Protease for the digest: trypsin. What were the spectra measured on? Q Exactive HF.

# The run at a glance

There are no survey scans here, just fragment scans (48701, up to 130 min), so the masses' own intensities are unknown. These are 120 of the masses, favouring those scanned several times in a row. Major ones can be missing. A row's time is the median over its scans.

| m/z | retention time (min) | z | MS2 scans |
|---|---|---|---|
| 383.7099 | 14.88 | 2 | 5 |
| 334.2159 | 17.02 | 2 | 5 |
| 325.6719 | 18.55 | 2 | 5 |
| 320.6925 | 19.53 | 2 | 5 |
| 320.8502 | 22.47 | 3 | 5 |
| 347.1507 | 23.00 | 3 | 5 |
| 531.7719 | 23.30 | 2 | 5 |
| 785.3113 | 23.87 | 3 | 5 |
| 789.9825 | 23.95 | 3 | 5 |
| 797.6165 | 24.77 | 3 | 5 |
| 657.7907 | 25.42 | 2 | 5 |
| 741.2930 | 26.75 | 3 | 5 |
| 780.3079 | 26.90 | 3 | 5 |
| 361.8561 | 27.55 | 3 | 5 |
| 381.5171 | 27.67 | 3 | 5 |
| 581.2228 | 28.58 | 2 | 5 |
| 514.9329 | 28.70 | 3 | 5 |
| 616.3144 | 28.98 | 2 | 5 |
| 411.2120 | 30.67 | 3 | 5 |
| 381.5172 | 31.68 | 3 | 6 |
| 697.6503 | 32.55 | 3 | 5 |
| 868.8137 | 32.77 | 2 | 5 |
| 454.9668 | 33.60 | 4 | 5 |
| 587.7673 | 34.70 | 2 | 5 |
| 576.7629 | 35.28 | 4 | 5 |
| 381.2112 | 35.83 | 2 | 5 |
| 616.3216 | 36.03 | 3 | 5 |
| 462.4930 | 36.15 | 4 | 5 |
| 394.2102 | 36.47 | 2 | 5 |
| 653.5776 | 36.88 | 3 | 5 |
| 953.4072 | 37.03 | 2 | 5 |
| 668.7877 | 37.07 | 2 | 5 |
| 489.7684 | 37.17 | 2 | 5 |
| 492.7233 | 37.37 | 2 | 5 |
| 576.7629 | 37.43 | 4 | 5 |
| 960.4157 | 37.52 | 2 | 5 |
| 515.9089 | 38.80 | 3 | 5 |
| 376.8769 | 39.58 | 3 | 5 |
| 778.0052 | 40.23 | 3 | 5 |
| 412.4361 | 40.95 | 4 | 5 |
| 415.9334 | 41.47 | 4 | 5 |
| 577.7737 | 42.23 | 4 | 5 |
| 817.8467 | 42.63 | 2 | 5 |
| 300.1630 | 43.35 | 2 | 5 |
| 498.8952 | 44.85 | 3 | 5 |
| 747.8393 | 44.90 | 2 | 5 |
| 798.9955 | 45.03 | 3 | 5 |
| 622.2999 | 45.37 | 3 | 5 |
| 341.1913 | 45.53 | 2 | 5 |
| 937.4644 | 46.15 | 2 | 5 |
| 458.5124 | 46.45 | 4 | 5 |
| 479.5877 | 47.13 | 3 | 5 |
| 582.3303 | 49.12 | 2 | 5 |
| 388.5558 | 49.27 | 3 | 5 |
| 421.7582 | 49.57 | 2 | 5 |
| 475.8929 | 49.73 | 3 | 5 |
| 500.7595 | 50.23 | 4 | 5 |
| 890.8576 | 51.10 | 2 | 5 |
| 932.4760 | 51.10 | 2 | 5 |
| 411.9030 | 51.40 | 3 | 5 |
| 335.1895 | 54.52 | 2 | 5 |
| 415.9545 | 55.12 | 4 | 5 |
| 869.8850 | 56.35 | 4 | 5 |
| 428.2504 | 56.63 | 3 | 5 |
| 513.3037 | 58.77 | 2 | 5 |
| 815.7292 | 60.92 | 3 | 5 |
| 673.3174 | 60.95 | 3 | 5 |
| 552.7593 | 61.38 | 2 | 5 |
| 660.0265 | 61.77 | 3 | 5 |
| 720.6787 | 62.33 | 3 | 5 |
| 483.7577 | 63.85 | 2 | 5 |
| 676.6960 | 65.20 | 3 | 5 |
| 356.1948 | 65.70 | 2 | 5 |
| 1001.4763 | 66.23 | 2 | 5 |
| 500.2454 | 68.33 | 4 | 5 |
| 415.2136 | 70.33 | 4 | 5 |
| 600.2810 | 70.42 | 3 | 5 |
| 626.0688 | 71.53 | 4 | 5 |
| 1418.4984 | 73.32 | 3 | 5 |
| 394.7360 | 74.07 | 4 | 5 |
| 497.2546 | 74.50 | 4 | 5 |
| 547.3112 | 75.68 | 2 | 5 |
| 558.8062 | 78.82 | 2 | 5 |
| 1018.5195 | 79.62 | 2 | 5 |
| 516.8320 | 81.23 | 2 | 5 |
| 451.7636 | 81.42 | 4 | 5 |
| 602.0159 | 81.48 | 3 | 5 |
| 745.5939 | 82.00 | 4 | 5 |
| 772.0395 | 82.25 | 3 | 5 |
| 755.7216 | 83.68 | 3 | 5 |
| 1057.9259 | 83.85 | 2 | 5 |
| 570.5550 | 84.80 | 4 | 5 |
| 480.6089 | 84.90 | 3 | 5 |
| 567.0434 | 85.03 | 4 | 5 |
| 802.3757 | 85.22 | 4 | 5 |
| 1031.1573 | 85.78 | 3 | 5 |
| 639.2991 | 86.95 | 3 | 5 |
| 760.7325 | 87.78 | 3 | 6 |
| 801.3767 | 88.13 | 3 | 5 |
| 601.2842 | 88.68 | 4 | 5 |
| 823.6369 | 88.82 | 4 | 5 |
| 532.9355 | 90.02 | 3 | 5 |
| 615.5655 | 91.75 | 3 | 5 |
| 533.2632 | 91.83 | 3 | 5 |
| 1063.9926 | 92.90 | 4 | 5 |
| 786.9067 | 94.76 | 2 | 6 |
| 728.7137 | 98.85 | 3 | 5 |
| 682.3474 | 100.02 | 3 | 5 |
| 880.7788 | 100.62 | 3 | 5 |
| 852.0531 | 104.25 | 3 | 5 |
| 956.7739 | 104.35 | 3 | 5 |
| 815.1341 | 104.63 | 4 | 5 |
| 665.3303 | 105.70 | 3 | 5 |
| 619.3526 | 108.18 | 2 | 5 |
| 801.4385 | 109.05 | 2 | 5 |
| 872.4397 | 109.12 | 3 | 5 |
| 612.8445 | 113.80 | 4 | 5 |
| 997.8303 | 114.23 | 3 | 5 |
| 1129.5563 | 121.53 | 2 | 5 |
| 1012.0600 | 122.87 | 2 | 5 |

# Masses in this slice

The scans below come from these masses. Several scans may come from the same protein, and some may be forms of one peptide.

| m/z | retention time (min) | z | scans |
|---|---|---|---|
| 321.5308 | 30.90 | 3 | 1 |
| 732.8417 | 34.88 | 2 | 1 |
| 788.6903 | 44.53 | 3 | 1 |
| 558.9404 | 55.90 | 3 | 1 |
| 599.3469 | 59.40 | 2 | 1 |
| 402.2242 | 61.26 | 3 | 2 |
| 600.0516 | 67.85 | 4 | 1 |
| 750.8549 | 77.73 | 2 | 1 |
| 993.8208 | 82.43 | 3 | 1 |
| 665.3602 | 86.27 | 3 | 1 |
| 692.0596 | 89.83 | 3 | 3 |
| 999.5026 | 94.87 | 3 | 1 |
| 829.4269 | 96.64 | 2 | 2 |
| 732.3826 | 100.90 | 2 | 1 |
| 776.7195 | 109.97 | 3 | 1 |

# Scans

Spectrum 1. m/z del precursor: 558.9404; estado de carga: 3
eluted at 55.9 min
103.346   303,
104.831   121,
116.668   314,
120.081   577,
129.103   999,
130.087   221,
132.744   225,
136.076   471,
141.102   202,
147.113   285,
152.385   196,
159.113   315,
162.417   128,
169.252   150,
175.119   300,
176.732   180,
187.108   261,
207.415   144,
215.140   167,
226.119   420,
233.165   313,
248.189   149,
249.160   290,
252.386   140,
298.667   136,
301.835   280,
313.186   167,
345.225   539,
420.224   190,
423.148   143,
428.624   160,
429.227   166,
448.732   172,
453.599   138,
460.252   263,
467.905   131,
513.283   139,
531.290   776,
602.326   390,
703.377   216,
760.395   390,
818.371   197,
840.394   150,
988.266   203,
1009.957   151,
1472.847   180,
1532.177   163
Match: APQVSYDGPGTAADGLR (near certain, 99%)
Marked peaks:
Imm-Y	136.076
a(2)	141.102
y(1)	175.119
y(3)	345.225
y(9)-H2O 2+	420.224
y(9) 2+	429.227
y(10)-H2O 2+	448.732
y(4)	460.252
y(5)-H2O	513.283
y(5)	531.290
y(6)	602.326
y(7)	703.377
y(8)	760.395
b(8)	818.371

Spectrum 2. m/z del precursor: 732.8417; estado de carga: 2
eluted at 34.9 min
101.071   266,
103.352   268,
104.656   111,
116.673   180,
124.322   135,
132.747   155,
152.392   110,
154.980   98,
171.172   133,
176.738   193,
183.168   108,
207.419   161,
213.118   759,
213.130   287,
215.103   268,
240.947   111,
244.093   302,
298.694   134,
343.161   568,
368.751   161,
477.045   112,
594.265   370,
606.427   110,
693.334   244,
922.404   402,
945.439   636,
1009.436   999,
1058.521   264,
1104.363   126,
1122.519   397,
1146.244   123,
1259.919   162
Match: VDQLSNDVNAM(ox)RS (near certain, 99%)
Marked peaks:
Imm-Q	101.071
b(2)	215.103
b(3)	343.161
y(5)	594.265
y(6)	693.334
y(8)	922.404
y(9)-CH4SO	945.439
y(9)	1009.436
y(10)-CH4SO	1058.521
y(10)	1122.519

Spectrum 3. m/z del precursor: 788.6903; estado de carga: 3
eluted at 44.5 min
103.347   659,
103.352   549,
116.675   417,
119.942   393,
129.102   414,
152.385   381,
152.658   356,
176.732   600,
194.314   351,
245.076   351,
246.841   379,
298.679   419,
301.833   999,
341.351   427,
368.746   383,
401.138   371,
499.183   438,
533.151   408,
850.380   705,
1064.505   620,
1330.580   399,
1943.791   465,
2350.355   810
Match: FFADMHRKDLHDDAEWMAK via the M+1 peak (toss-up, 50%)
Marked peaks:
y(1)-H2O	129.102
y(7)	850.380
y(11)	1330.580

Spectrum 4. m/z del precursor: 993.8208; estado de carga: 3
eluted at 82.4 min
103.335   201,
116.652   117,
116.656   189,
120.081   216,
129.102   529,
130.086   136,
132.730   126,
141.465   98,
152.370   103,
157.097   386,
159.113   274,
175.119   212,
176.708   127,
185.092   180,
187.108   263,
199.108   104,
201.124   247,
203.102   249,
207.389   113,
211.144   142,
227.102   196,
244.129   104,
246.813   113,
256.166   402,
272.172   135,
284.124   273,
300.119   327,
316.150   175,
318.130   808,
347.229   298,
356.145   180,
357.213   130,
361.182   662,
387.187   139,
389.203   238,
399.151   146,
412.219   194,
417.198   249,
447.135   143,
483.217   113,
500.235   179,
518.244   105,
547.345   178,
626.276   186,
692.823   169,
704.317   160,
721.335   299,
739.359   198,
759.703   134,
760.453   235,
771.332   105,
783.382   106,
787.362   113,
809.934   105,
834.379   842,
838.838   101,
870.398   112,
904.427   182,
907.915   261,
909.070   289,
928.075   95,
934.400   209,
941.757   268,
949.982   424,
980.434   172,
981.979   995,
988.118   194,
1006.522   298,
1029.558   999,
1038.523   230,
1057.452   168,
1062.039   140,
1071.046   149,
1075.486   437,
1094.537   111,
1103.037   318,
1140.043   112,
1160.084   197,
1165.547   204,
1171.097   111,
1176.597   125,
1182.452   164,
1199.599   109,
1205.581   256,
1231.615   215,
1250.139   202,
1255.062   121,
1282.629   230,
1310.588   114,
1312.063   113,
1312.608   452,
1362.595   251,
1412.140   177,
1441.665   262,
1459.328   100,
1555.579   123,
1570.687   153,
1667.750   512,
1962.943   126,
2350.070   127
Match: TTDVTGSIELPEGKEM(ox)VM(ox)PGDNVSITVK (very likely, 90%)
Marked peaks:
y(1)-H2O	129.102
y(1)-NH3	130.086
b(2)-H2O	185.092
b(2)	203.102
internal PEG	284.124
b(3)-H2O	300.119
internal TDV	316.150
b(3)	318.130
y(3)	347.229
internal GSIE	387.187
a(4)	389.203
internal PEGK	412.219
b(4)	417.198
internal PGDNV	483.217
b(5)-H2O	500.235
b(5)	518.244
y(5)	547.345
y(7)	760.453
b(9)	904.427
y(18)-CH4SO 2+	949.982
y(18) 2+	981.979
y(19)-CH4SO 2+	1006.522
y(10)	1029.558
y(19) 2+	1038.523
y(20)-CH4SO 2+	1071.046
y(20)-NH3 2+	1094.537
y(20) 2+	1103.037
y(11)	1176.597
y(23) 2+	1231.615
b(13)-H2O	1282.629
y(18)	1962.943

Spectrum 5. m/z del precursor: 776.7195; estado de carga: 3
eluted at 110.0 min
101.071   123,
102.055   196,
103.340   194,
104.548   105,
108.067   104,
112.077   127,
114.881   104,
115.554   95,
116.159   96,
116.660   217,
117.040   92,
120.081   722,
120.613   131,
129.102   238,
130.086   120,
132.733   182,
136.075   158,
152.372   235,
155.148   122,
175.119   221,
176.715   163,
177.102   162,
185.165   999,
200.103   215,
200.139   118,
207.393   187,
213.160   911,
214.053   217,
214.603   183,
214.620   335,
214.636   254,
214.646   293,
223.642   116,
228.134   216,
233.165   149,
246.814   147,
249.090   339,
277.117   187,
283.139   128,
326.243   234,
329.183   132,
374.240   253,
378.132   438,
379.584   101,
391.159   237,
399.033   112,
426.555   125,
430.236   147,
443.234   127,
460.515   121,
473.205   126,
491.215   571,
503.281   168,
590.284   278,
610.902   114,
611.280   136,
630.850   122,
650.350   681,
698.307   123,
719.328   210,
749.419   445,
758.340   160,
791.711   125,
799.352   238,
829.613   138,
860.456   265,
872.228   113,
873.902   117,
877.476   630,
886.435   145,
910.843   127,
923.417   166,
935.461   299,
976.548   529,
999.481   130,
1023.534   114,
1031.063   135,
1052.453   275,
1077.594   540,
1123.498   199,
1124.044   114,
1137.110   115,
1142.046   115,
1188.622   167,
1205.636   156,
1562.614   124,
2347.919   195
Match: TM(ox)ELVEGFEAQTVQVFENLK (near certain, 99%)
Marked peaks:
Imm-Q	101.071
Imm-E	102.055
Imm-F	120.081
y(1)-H2O	129.102
y(1)-NH3	130.086
b(2)	249.090
internal QTV	329.183
y(3)	374.240
b(3)	378.132
internal FEN	391.159
y(7)-H2O 2+	430.236
b(4)-H2O	473.205
b(4)	491.215
y(4)	503.281
b(5)	590.284
y(5)	650.350
b(6)	719.328
y(6)	749.419
b(7)-H2O	758.340
y(7)-NH3	860.456
y(7)	877.476
b(8)	923.417
y(8)	976.548
b(9)	1052.453
y(9)	1077.594
b(10)	1123.498
y(10)-NH3	1188.622

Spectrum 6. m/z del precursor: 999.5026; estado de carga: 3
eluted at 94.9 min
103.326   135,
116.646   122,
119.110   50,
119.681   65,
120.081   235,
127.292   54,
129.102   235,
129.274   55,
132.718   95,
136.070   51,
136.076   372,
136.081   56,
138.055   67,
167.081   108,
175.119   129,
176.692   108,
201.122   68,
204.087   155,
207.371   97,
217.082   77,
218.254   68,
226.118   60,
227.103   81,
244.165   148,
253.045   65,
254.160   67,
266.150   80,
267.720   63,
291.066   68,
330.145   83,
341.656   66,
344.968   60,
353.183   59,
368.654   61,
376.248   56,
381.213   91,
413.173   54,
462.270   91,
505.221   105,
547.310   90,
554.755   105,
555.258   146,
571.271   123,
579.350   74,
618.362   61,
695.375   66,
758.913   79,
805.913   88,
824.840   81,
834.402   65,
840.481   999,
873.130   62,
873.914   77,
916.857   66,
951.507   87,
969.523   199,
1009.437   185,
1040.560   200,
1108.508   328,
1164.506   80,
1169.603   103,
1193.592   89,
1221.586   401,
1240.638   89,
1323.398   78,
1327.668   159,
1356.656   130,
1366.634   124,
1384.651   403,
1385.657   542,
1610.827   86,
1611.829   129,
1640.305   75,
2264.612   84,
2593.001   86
Match: EFGRDQFEVIYPSVSAEAEPPVSVVDK via the M+2 peak (very likely, 90%)
Marked peaks:
Imm-F	120.081
y(1)-H2O	129.102
Imm-Y	136.076
internal EP	227.103
internal PPVS	381.213
b(8) 2+	505.221
y(5)	547.310
b(9) 2+	554.755
b(9) 2+ 13C	555.258
internal PSVSAE	571.271
internal PPVSVV	579.350
y(16) 2+	805.913
b(14) 2+	834.402
y(8)	840.481
y(9)-H2O	951.507
y(9)	969.523
b(8)	1009.437
y(10)	1040.560
b(9)	1108.508
y(11)	1169.603
a(10)	1193.592
b(10)	1221.586
y(12)	1240.638
y(13)	1327.668
a(11)	1356.656
b(11)-H2O	1366.634
b(11)	1384.651
b(11) 13C	1385.657
y(16)	1610.827
y(16) 13C	1611.829

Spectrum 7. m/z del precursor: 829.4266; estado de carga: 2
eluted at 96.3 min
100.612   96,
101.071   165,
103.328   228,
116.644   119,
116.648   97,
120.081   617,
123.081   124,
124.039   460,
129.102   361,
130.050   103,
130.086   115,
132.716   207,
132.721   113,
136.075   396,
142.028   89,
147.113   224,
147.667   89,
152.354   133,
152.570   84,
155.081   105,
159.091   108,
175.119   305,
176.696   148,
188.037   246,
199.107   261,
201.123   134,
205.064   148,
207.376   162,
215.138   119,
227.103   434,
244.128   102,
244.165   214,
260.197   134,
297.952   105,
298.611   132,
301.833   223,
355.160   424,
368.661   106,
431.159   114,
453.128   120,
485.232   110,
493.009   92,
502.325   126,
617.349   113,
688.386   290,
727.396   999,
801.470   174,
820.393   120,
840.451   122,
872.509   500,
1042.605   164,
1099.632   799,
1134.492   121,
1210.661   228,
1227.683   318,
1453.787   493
Match: GM(ox)PEQGGIALADELLK (near certain, 99%)
Marked peaks:
Imm-Q	101.071
y(1)-H2O	129.102
y(1)-NH3	130.086
y(1)	147.113
b(2)	205.064
y(2)	260.197
internal PEQ	355.160
b(4)	431.159
y(4)	502.325
y(5)	617.349
y(6)	688.386
y(14) 2+	727.396
y(7)	801.470
y(8)	872.509
y(10)	1042.605
y(11)	1099.632
y(12)-NH3	1210.661
y(12)	1227.683
y(14)	1453.787

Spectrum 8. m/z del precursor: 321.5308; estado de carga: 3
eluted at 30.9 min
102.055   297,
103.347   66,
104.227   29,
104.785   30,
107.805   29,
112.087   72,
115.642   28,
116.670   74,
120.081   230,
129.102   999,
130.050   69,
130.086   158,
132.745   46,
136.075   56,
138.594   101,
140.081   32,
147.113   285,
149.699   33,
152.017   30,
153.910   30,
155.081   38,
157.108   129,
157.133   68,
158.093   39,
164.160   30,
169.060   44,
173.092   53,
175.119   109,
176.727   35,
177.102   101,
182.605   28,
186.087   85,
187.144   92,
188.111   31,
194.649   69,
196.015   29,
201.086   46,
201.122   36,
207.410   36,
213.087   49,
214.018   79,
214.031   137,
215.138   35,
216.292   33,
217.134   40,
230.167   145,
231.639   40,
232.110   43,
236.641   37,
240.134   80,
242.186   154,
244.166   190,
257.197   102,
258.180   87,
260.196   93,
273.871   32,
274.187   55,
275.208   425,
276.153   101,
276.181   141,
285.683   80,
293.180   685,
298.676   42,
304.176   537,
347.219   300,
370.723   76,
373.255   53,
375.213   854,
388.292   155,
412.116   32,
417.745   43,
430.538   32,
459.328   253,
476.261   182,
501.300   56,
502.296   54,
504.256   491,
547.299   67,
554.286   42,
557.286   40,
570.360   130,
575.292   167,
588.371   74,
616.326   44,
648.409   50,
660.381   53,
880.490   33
Match: RFAEAIKK (near certain, 99%)
Marked peaks:
Imm-E	102.055
Imm-R-NH3	112.087
Imm-F	120.081
y(1)-H2O	129.102
y(1)-NH3	130.086
y(1)	147.113
internal AE-CO	173.092
b(3) 2+	188.111
y(3) 2+	194.649
internal AE	201.086
y(4) 2+	230.167
internal IK	242.186
y(2)-H2O	257.197
y(2)-NH3	258.180
y(2)	275.208
a(2)	276.181
y(5)-H2O 2+	285.683
b(2)	304.176
a(3)	347.219
b(3)	375.213
y(3)	388.292
y(4)	459.328
a(4)	476.261
b(4)	504.256
a(5)	547.299
b(5)-H2O	557.286
y(5)-H2O	570.360
b(5)	575.292
y(5)	588.371

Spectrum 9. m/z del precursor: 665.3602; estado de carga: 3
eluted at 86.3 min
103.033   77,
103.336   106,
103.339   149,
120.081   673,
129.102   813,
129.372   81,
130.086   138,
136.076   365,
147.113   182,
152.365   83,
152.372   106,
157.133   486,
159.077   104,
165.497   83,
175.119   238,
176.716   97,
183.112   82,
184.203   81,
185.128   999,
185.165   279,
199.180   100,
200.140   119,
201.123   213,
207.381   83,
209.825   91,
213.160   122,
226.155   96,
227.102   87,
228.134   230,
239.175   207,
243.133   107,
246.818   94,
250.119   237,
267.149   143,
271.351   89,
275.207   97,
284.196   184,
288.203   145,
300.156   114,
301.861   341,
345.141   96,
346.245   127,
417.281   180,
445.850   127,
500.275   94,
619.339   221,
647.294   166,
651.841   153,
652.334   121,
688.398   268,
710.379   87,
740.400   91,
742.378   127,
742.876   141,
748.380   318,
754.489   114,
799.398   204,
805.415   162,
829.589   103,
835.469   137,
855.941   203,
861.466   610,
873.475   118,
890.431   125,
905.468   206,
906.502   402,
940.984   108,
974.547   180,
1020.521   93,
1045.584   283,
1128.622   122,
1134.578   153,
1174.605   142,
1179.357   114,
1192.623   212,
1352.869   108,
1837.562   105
Match: IAVLNYQM(ox)ALLESDAAKK (near certain, 99%)
Marked peaks:
y(1)-H2O	129.102
y(1)-NH3	130.086
Imm-Y	136.076
y(1)	147.113
a(2)	157.133
b(2)	185.128
internal VL-CO	185.165
internal AK	200.140
internal VL	213.160
internal LN	228.134
internal LE	243.133
y(2)	275.207
b(3)	284.196
internal SDAA	345.141
y(3)	346.245
y(4)	417.281
y(6)	619.339
y(12)-H2O 2+	651.841
y(12)-NH3 2+	652.334
y(13)-CH4SO 2+	710.379
y(13) 2+	742.378
y(13) 2+ 13C	742.876
y(7)	748.380
y(14) 2+	799.398
y(15) 2+	855.941
y(8)	861.466
y(16)-CH4SO 2+	873.475
y(16) 2+	905.468
y(17) 2+	940.984
y(9)	974.547
b(9)	1020.521
y(10)	1045.584
y(11)-CH4SO	1128.622
y(11)-H2O	1174.605
y(11)	1192.623

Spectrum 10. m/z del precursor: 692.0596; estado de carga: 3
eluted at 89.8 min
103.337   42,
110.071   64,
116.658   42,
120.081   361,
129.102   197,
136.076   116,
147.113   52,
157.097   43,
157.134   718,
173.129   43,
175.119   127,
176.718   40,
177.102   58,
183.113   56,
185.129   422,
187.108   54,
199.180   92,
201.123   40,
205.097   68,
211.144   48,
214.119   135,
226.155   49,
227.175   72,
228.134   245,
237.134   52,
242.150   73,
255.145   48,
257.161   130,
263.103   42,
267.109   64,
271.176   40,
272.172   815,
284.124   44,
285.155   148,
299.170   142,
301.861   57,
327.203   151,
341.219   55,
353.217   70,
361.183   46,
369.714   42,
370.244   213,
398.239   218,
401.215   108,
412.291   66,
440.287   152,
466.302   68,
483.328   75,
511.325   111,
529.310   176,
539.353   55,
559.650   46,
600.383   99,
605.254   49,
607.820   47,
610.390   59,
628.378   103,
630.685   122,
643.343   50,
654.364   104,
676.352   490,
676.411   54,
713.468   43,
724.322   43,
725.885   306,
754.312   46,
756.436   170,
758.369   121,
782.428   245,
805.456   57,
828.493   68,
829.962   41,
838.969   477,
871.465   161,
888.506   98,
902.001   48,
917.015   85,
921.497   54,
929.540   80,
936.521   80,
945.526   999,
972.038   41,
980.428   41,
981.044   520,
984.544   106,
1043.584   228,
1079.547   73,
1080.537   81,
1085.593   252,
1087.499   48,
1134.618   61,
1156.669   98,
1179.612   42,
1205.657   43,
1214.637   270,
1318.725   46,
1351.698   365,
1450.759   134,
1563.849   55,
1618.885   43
Match: LAGGVLLVHETLDQVKEPR (near certain, 99%)
Marked peaks:
Imm-H	110.071
internal GV-CO	129.102
internal GV	157.097
a(2)	157.134
y(1)	175.119
b(2)	185.129
internal LL-CO	199.180
internal GGV	214.119
internal LL	227.175
internal QV	228.134
internal VH	237.134
b(3)	242.150
y(2)-NH3	255.145
internal HE	267.109
a(4)	271.176
y(2)	272.172
internal AGGV	285.155
b(4)	299.170
internal GGVL	327.203
y(6)-H2O 2+	369.714
a(5)	370.244
b(5)	398.239
y(3)	401.215
a(6)	483.328
b(6)	511.325
y(4)	529.310
y(10) 2+	607.820
y(5)	628.378
y(17) 3+	630.685
y(18) 3+	654.364
y(11) 2+	676.352
y(12) 2+	725.885
y(6)	756.436
y(13) 2+	782.428
y(14)-H2O 2+	829.962
y(14) 2+	838.969
y(7)	871.465
y(15) 2+	888.506
b(17) 2+	902.001
y(16) 2+	917.015
y(17)-H2O 2+	936.521
y(17) 2+	945.526
y(18)-H2O 2+	972.038
y(18) 2+	981.044
y(8)	984.544
y(9)	1085.593
y(10)	1214.637
b(13)	1318.725
y(11)	1351.698
y(12)	1450.759
y(13)	1563.849

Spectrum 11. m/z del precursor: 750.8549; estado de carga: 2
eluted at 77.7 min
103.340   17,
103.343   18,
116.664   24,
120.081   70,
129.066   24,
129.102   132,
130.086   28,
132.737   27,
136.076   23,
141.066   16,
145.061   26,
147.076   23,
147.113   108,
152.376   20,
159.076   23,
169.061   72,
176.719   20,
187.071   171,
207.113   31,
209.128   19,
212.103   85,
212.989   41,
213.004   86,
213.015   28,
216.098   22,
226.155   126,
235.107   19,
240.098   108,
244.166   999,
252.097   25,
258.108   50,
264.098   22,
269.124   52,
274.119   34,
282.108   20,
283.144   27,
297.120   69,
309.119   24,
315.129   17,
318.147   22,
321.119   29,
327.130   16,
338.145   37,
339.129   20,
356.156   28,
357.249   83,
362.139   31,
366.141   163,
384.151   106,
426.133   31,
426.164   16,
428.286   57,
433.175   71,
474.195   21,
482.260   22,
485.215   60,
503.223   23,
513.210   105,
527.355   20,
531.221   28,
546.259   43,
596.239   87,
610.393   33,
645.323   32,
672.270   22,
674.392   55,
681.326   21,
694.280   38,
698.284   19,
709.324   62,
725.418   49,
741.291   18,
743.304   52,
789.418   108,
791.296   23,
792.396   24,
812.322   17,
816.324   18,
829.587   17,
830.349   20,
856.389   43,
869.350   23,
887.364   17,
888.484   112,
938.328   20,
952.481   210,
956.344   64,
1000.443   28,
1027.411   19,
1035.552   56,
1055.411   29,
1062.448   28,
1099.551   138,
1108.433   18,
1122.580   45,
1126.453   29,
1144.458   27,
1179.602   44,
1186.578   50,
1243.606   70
Match: EGAGSFFDM(diox)VAIPK (very likely, 85%)
Marked peaks:
Imm-F	120.081
internal GA	129.066
y(1)-H2O	129.102
y(1)-NH3	130.086
internal GS	145.061
y(1)	147.113
a(2)	159.076
b(2)-H2O	169.061
b(2)	187.071
internal SF-CO	207.113
internal AGS	216.098
y(2)-H2O	226.155
internal SF	235.107
b(3)-H2O	240.098
y(2)	244.166
b(3)	258.108
b(4)-H2O	297.120
b(4)	315.129
y(3)	357.249
b(5)-H2O	384.151
internal FDM(diox)	426.133
y(4)	428.286
y(5)	527.355
b(6)-H2O	531.221
y(8)	952.481
b(9)-H2O	956.344
b(10)-H2O	1055.411
y(9)	1099.551
b(11)-H2O	1126.453
b(11)	1144.458
y(10)	1186.578
y(11)	1243.606

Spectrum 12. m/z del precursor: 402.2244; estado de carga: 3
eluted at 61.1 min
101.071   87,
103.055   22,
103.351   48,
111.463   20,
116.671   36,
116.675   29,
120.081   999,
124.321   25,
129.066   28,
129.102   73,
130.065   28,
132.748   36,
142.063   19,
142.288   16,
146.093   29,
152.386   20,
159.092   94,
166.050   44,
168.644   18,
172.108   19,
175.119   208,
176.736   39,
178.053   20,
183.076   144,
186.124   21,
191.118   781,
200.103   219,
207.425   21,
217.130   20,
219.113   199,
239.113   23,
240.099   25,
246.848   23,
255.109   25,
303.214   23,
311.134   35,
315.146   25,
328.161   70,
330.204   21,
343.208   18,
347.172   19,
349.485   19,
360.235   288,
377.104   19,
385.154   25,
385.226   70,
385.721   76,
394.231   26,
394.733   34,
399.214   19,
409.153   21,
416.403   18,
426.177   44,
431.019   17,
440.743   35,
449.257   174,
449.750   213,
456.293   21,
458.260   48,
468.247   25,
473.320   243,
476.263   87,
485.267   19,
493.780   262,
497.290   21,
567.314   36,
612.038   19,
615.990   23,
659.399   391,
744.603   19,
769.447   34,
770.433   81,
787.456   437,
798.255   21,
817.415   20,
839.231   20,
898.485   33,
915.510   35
Match: AFAQQWLGKR (near certain, 99%)
Marked peaks:
Imm-Q	101.071
Imm-F	120.081
Imm-W	159.092
y(3)-NH3 2+	172.108
y(1)	175.119
internal GK	186.124
a(2)	191.118
internal AQ	200.103
b(2)	219.113
y(2)	303.214
internal QW	315.146
internal AQQ	328.161
y(5) 2+	330.204
y(3)-NH3	343.208
internal FAQ	347.172
y(3)	360.235
y(6)-NH3 2+	385.721
y(6) 2+	394.231
y(7)-NH3 2+	449.750
y(4)-NH3	456.293
y(7) 2+	458.260
y(4)	473.320
y(8)-NH3 2+	485.267
y(8) 2+	493.780
y(9) 2+	567.314
y(5)	659.399
y(6)-NH3	770.433
y(6)	787.456
y(7)-NH3	898.485
y(7)	915.510

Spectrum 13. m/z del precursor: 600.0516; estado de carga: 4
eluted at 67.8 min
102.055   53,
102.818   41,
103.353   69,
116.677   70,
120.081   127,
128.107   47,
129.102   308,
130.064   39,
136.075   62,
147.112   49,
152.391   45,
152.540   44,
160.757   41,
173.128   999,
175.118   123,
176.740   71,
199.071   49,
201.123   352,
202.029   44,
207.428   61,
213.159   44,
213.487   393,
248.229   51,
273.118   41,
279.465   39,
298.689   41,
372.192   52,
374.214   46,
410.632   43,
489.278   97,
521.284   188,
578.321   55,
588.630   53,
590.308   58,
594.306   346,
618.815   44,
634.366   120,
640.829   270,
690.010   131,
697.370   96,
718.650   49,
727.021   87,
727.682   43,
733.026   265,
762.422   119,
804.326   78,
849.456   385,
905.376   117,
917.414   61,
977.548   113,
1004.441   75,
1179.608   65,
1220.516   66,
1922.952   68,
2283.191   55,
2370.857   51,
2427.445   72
Match: SLESGRC(cam)DVLTSDKSQLFAQR (near certain, 99%)
Marked peaks:
Imm-E	102.055
Imm-F	120.081
a(2)	173.128
y(1)	175.118
b(2)	201.123
internal VL	213.159
y(3)	374.214
y(8) 2+	489.278
y(4)	521.284
y(10) 2+	590.308
y(5)	634.366
y(11) 2+	640.829
y(18) 3+	690.010
y(12) 2+	697.370
y(19) 3+	733.026
y(6)	762.422
y(7)	849.456
b(8)	905.376
y(8)	977.548
b(9)	1004.441
y(10)	1179.608

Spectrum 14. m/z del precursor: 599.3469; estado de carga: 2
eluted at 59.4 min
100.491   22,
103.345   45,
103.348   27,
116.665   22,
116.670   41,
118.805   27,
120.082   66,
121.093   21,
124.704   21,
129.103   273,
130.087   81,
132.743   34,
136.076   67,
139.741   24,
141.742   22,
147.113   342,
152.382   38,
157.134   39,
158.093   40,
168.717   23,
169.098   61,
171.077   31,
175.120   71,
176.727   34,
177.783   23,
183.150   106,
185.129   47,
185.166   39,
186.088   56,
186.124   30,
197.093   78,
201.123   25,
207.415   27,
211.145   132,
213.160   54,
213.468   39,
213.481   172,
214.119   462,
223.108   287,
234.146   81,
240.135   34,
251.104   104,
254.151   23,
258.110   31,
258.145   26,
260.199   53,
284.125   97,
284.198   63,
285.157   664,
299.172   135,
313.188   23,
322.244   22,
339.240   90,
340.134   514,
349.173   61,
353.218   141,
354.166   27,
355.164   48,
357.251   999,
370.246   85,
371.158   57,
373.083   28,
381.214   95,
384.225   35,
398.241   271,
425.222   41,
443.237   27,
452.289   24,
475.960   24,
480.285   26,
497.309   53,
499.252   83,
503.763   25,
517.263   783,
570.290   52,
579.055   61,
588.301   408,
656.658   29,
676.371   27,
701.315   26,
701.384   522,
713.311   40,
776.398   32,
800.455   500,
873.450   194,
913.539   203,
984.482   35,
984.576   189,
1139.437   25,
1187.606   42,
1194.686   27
Match: VNAIVIAPADSK (near certain, 99%)
Marked peaks:
y(1)-H2O	129.103
y(1)-NH3	130.087
y(1)	147.113
internal AI-CO	157.134
internal NA-CO	158.093
internal AP	169.098
internal AI	185.129
internal IV-CO	185.166
internal NA	186.088
a(2)	186.124
b(2)-NH3	197.093
internal IV	213.160
b(2)	214.119
y(2)	234.146
internal APA	240.135
internal PAD	284.125
internal AIV	284.198
b(3)	285.157
internal NAI	299.172
y(3)	349.173
internal IAPA	353.218
internal APAD	355.164
a(4)	370.246
internal PADS	371.158
b(4)-NH3	381.214
b(4)	398.241
b(5)-NH3	480.285
b(5)	497.309
y(5)-H2O	499.252
y(5)	517.263
y(6)-H2O	570.290
y(6)	588.301
y(7)	701.384
y(8)	800.455
y(9)	913.539
y(10)	984.576

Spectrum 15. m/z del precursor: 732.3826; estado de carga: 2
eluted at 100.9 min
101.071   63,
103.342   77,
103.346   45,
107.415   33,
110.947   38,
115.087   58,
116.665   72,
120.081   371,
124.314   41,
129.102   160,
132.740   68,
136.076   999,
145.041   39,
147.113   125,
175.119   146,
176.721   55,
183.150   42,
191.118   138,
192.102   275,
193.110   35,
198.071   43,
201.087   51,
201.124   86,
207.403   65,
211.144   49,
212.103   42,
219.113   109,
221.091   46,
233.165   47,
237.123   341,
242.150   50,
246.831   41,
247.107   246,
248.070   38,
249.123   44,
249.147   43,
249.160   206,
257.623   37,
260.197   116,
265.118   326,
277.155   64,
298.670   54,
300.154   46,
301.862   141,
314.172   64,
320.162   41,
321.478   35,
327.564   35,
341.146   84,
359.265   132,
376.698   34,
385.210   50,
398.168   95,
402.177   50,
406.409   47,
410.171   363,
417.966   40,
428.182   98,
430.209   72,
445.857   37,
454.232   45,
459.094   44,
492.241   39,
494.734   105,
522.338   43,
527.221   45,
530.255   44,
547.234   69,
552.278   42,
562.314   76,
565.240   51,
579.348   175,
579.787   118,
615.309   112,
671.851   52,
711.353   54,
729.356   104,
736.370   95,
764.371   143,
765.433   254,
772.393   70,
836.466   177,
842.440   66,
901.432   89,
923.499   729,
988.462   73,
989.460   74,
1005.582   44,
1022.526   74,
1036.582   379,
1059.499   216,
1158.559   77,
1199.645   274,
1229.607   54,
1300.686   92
Match: YTYLSAWGYVLK (near certain, 99%)
Marked peaks:
y(1)-H2O	129.102
Imm-Y	136.076
y(1)	147.113
internal LS	201.124
internal GY	221.091
a(2)	237.123
b(2)-H2O	247.107
internal YL-CO	249.160
y(2)	260.197
b(2)	265.118
internal YL	277.155
internal GYV	320.162
y(3)	359.265
internal SAWG	402.177
b(3)-H2O	410.171
b(3)	428.182
y(5)	579.348
y(6)	765.433
y(7)	836.466
y(8)	923.499
y(9)	1036.582
y(10)	1199.645
y(11)	1300.686

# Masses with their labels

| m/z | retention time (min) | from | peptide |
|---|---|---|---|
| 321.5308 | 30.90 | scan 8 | RFAEAIKK |
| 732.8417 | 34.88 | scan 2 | VDQLSNDVNAM(ox)RS |
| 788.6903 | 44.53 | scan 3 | FFADMHRKDLHDDAEWMAK via the M+1 peak (uncertain) |
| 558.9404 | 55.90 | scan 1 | APQVSYDGPGTAADGLR |
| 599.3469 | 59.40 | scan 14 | VNAIVIAPADSK |
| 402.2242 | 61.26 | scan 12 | AFAQQWLGKR |
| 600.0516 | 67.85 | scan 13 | SLESGRC(cam)DVLTSDKSQLFAQR |
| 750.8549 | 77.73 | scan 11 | EGAGSFFDM(diox)VAIPK |
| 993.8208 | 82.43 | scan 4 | TTDVTGSIELPEGKEM(ox)VM(ox)PGDNVSITVK |
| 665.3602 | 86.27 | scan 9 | IAVLNYQM(ox)ALLESDAAKK |
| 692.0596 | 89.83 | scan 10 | LAGGVLLVHETLDQVKEPR |
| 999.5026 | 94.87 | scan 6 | EFGRDQFEVIYPSVSAEAEPPVSVVDK via the M+2 peak |
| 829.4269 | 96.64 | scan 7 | GM(ox)PEQGGIALADELLK |
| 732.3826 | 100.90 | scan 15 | YTYLSAWGYVLK |
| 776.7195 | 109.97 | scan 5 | TM(ox)ELVEGFEAQTVQVFENLK |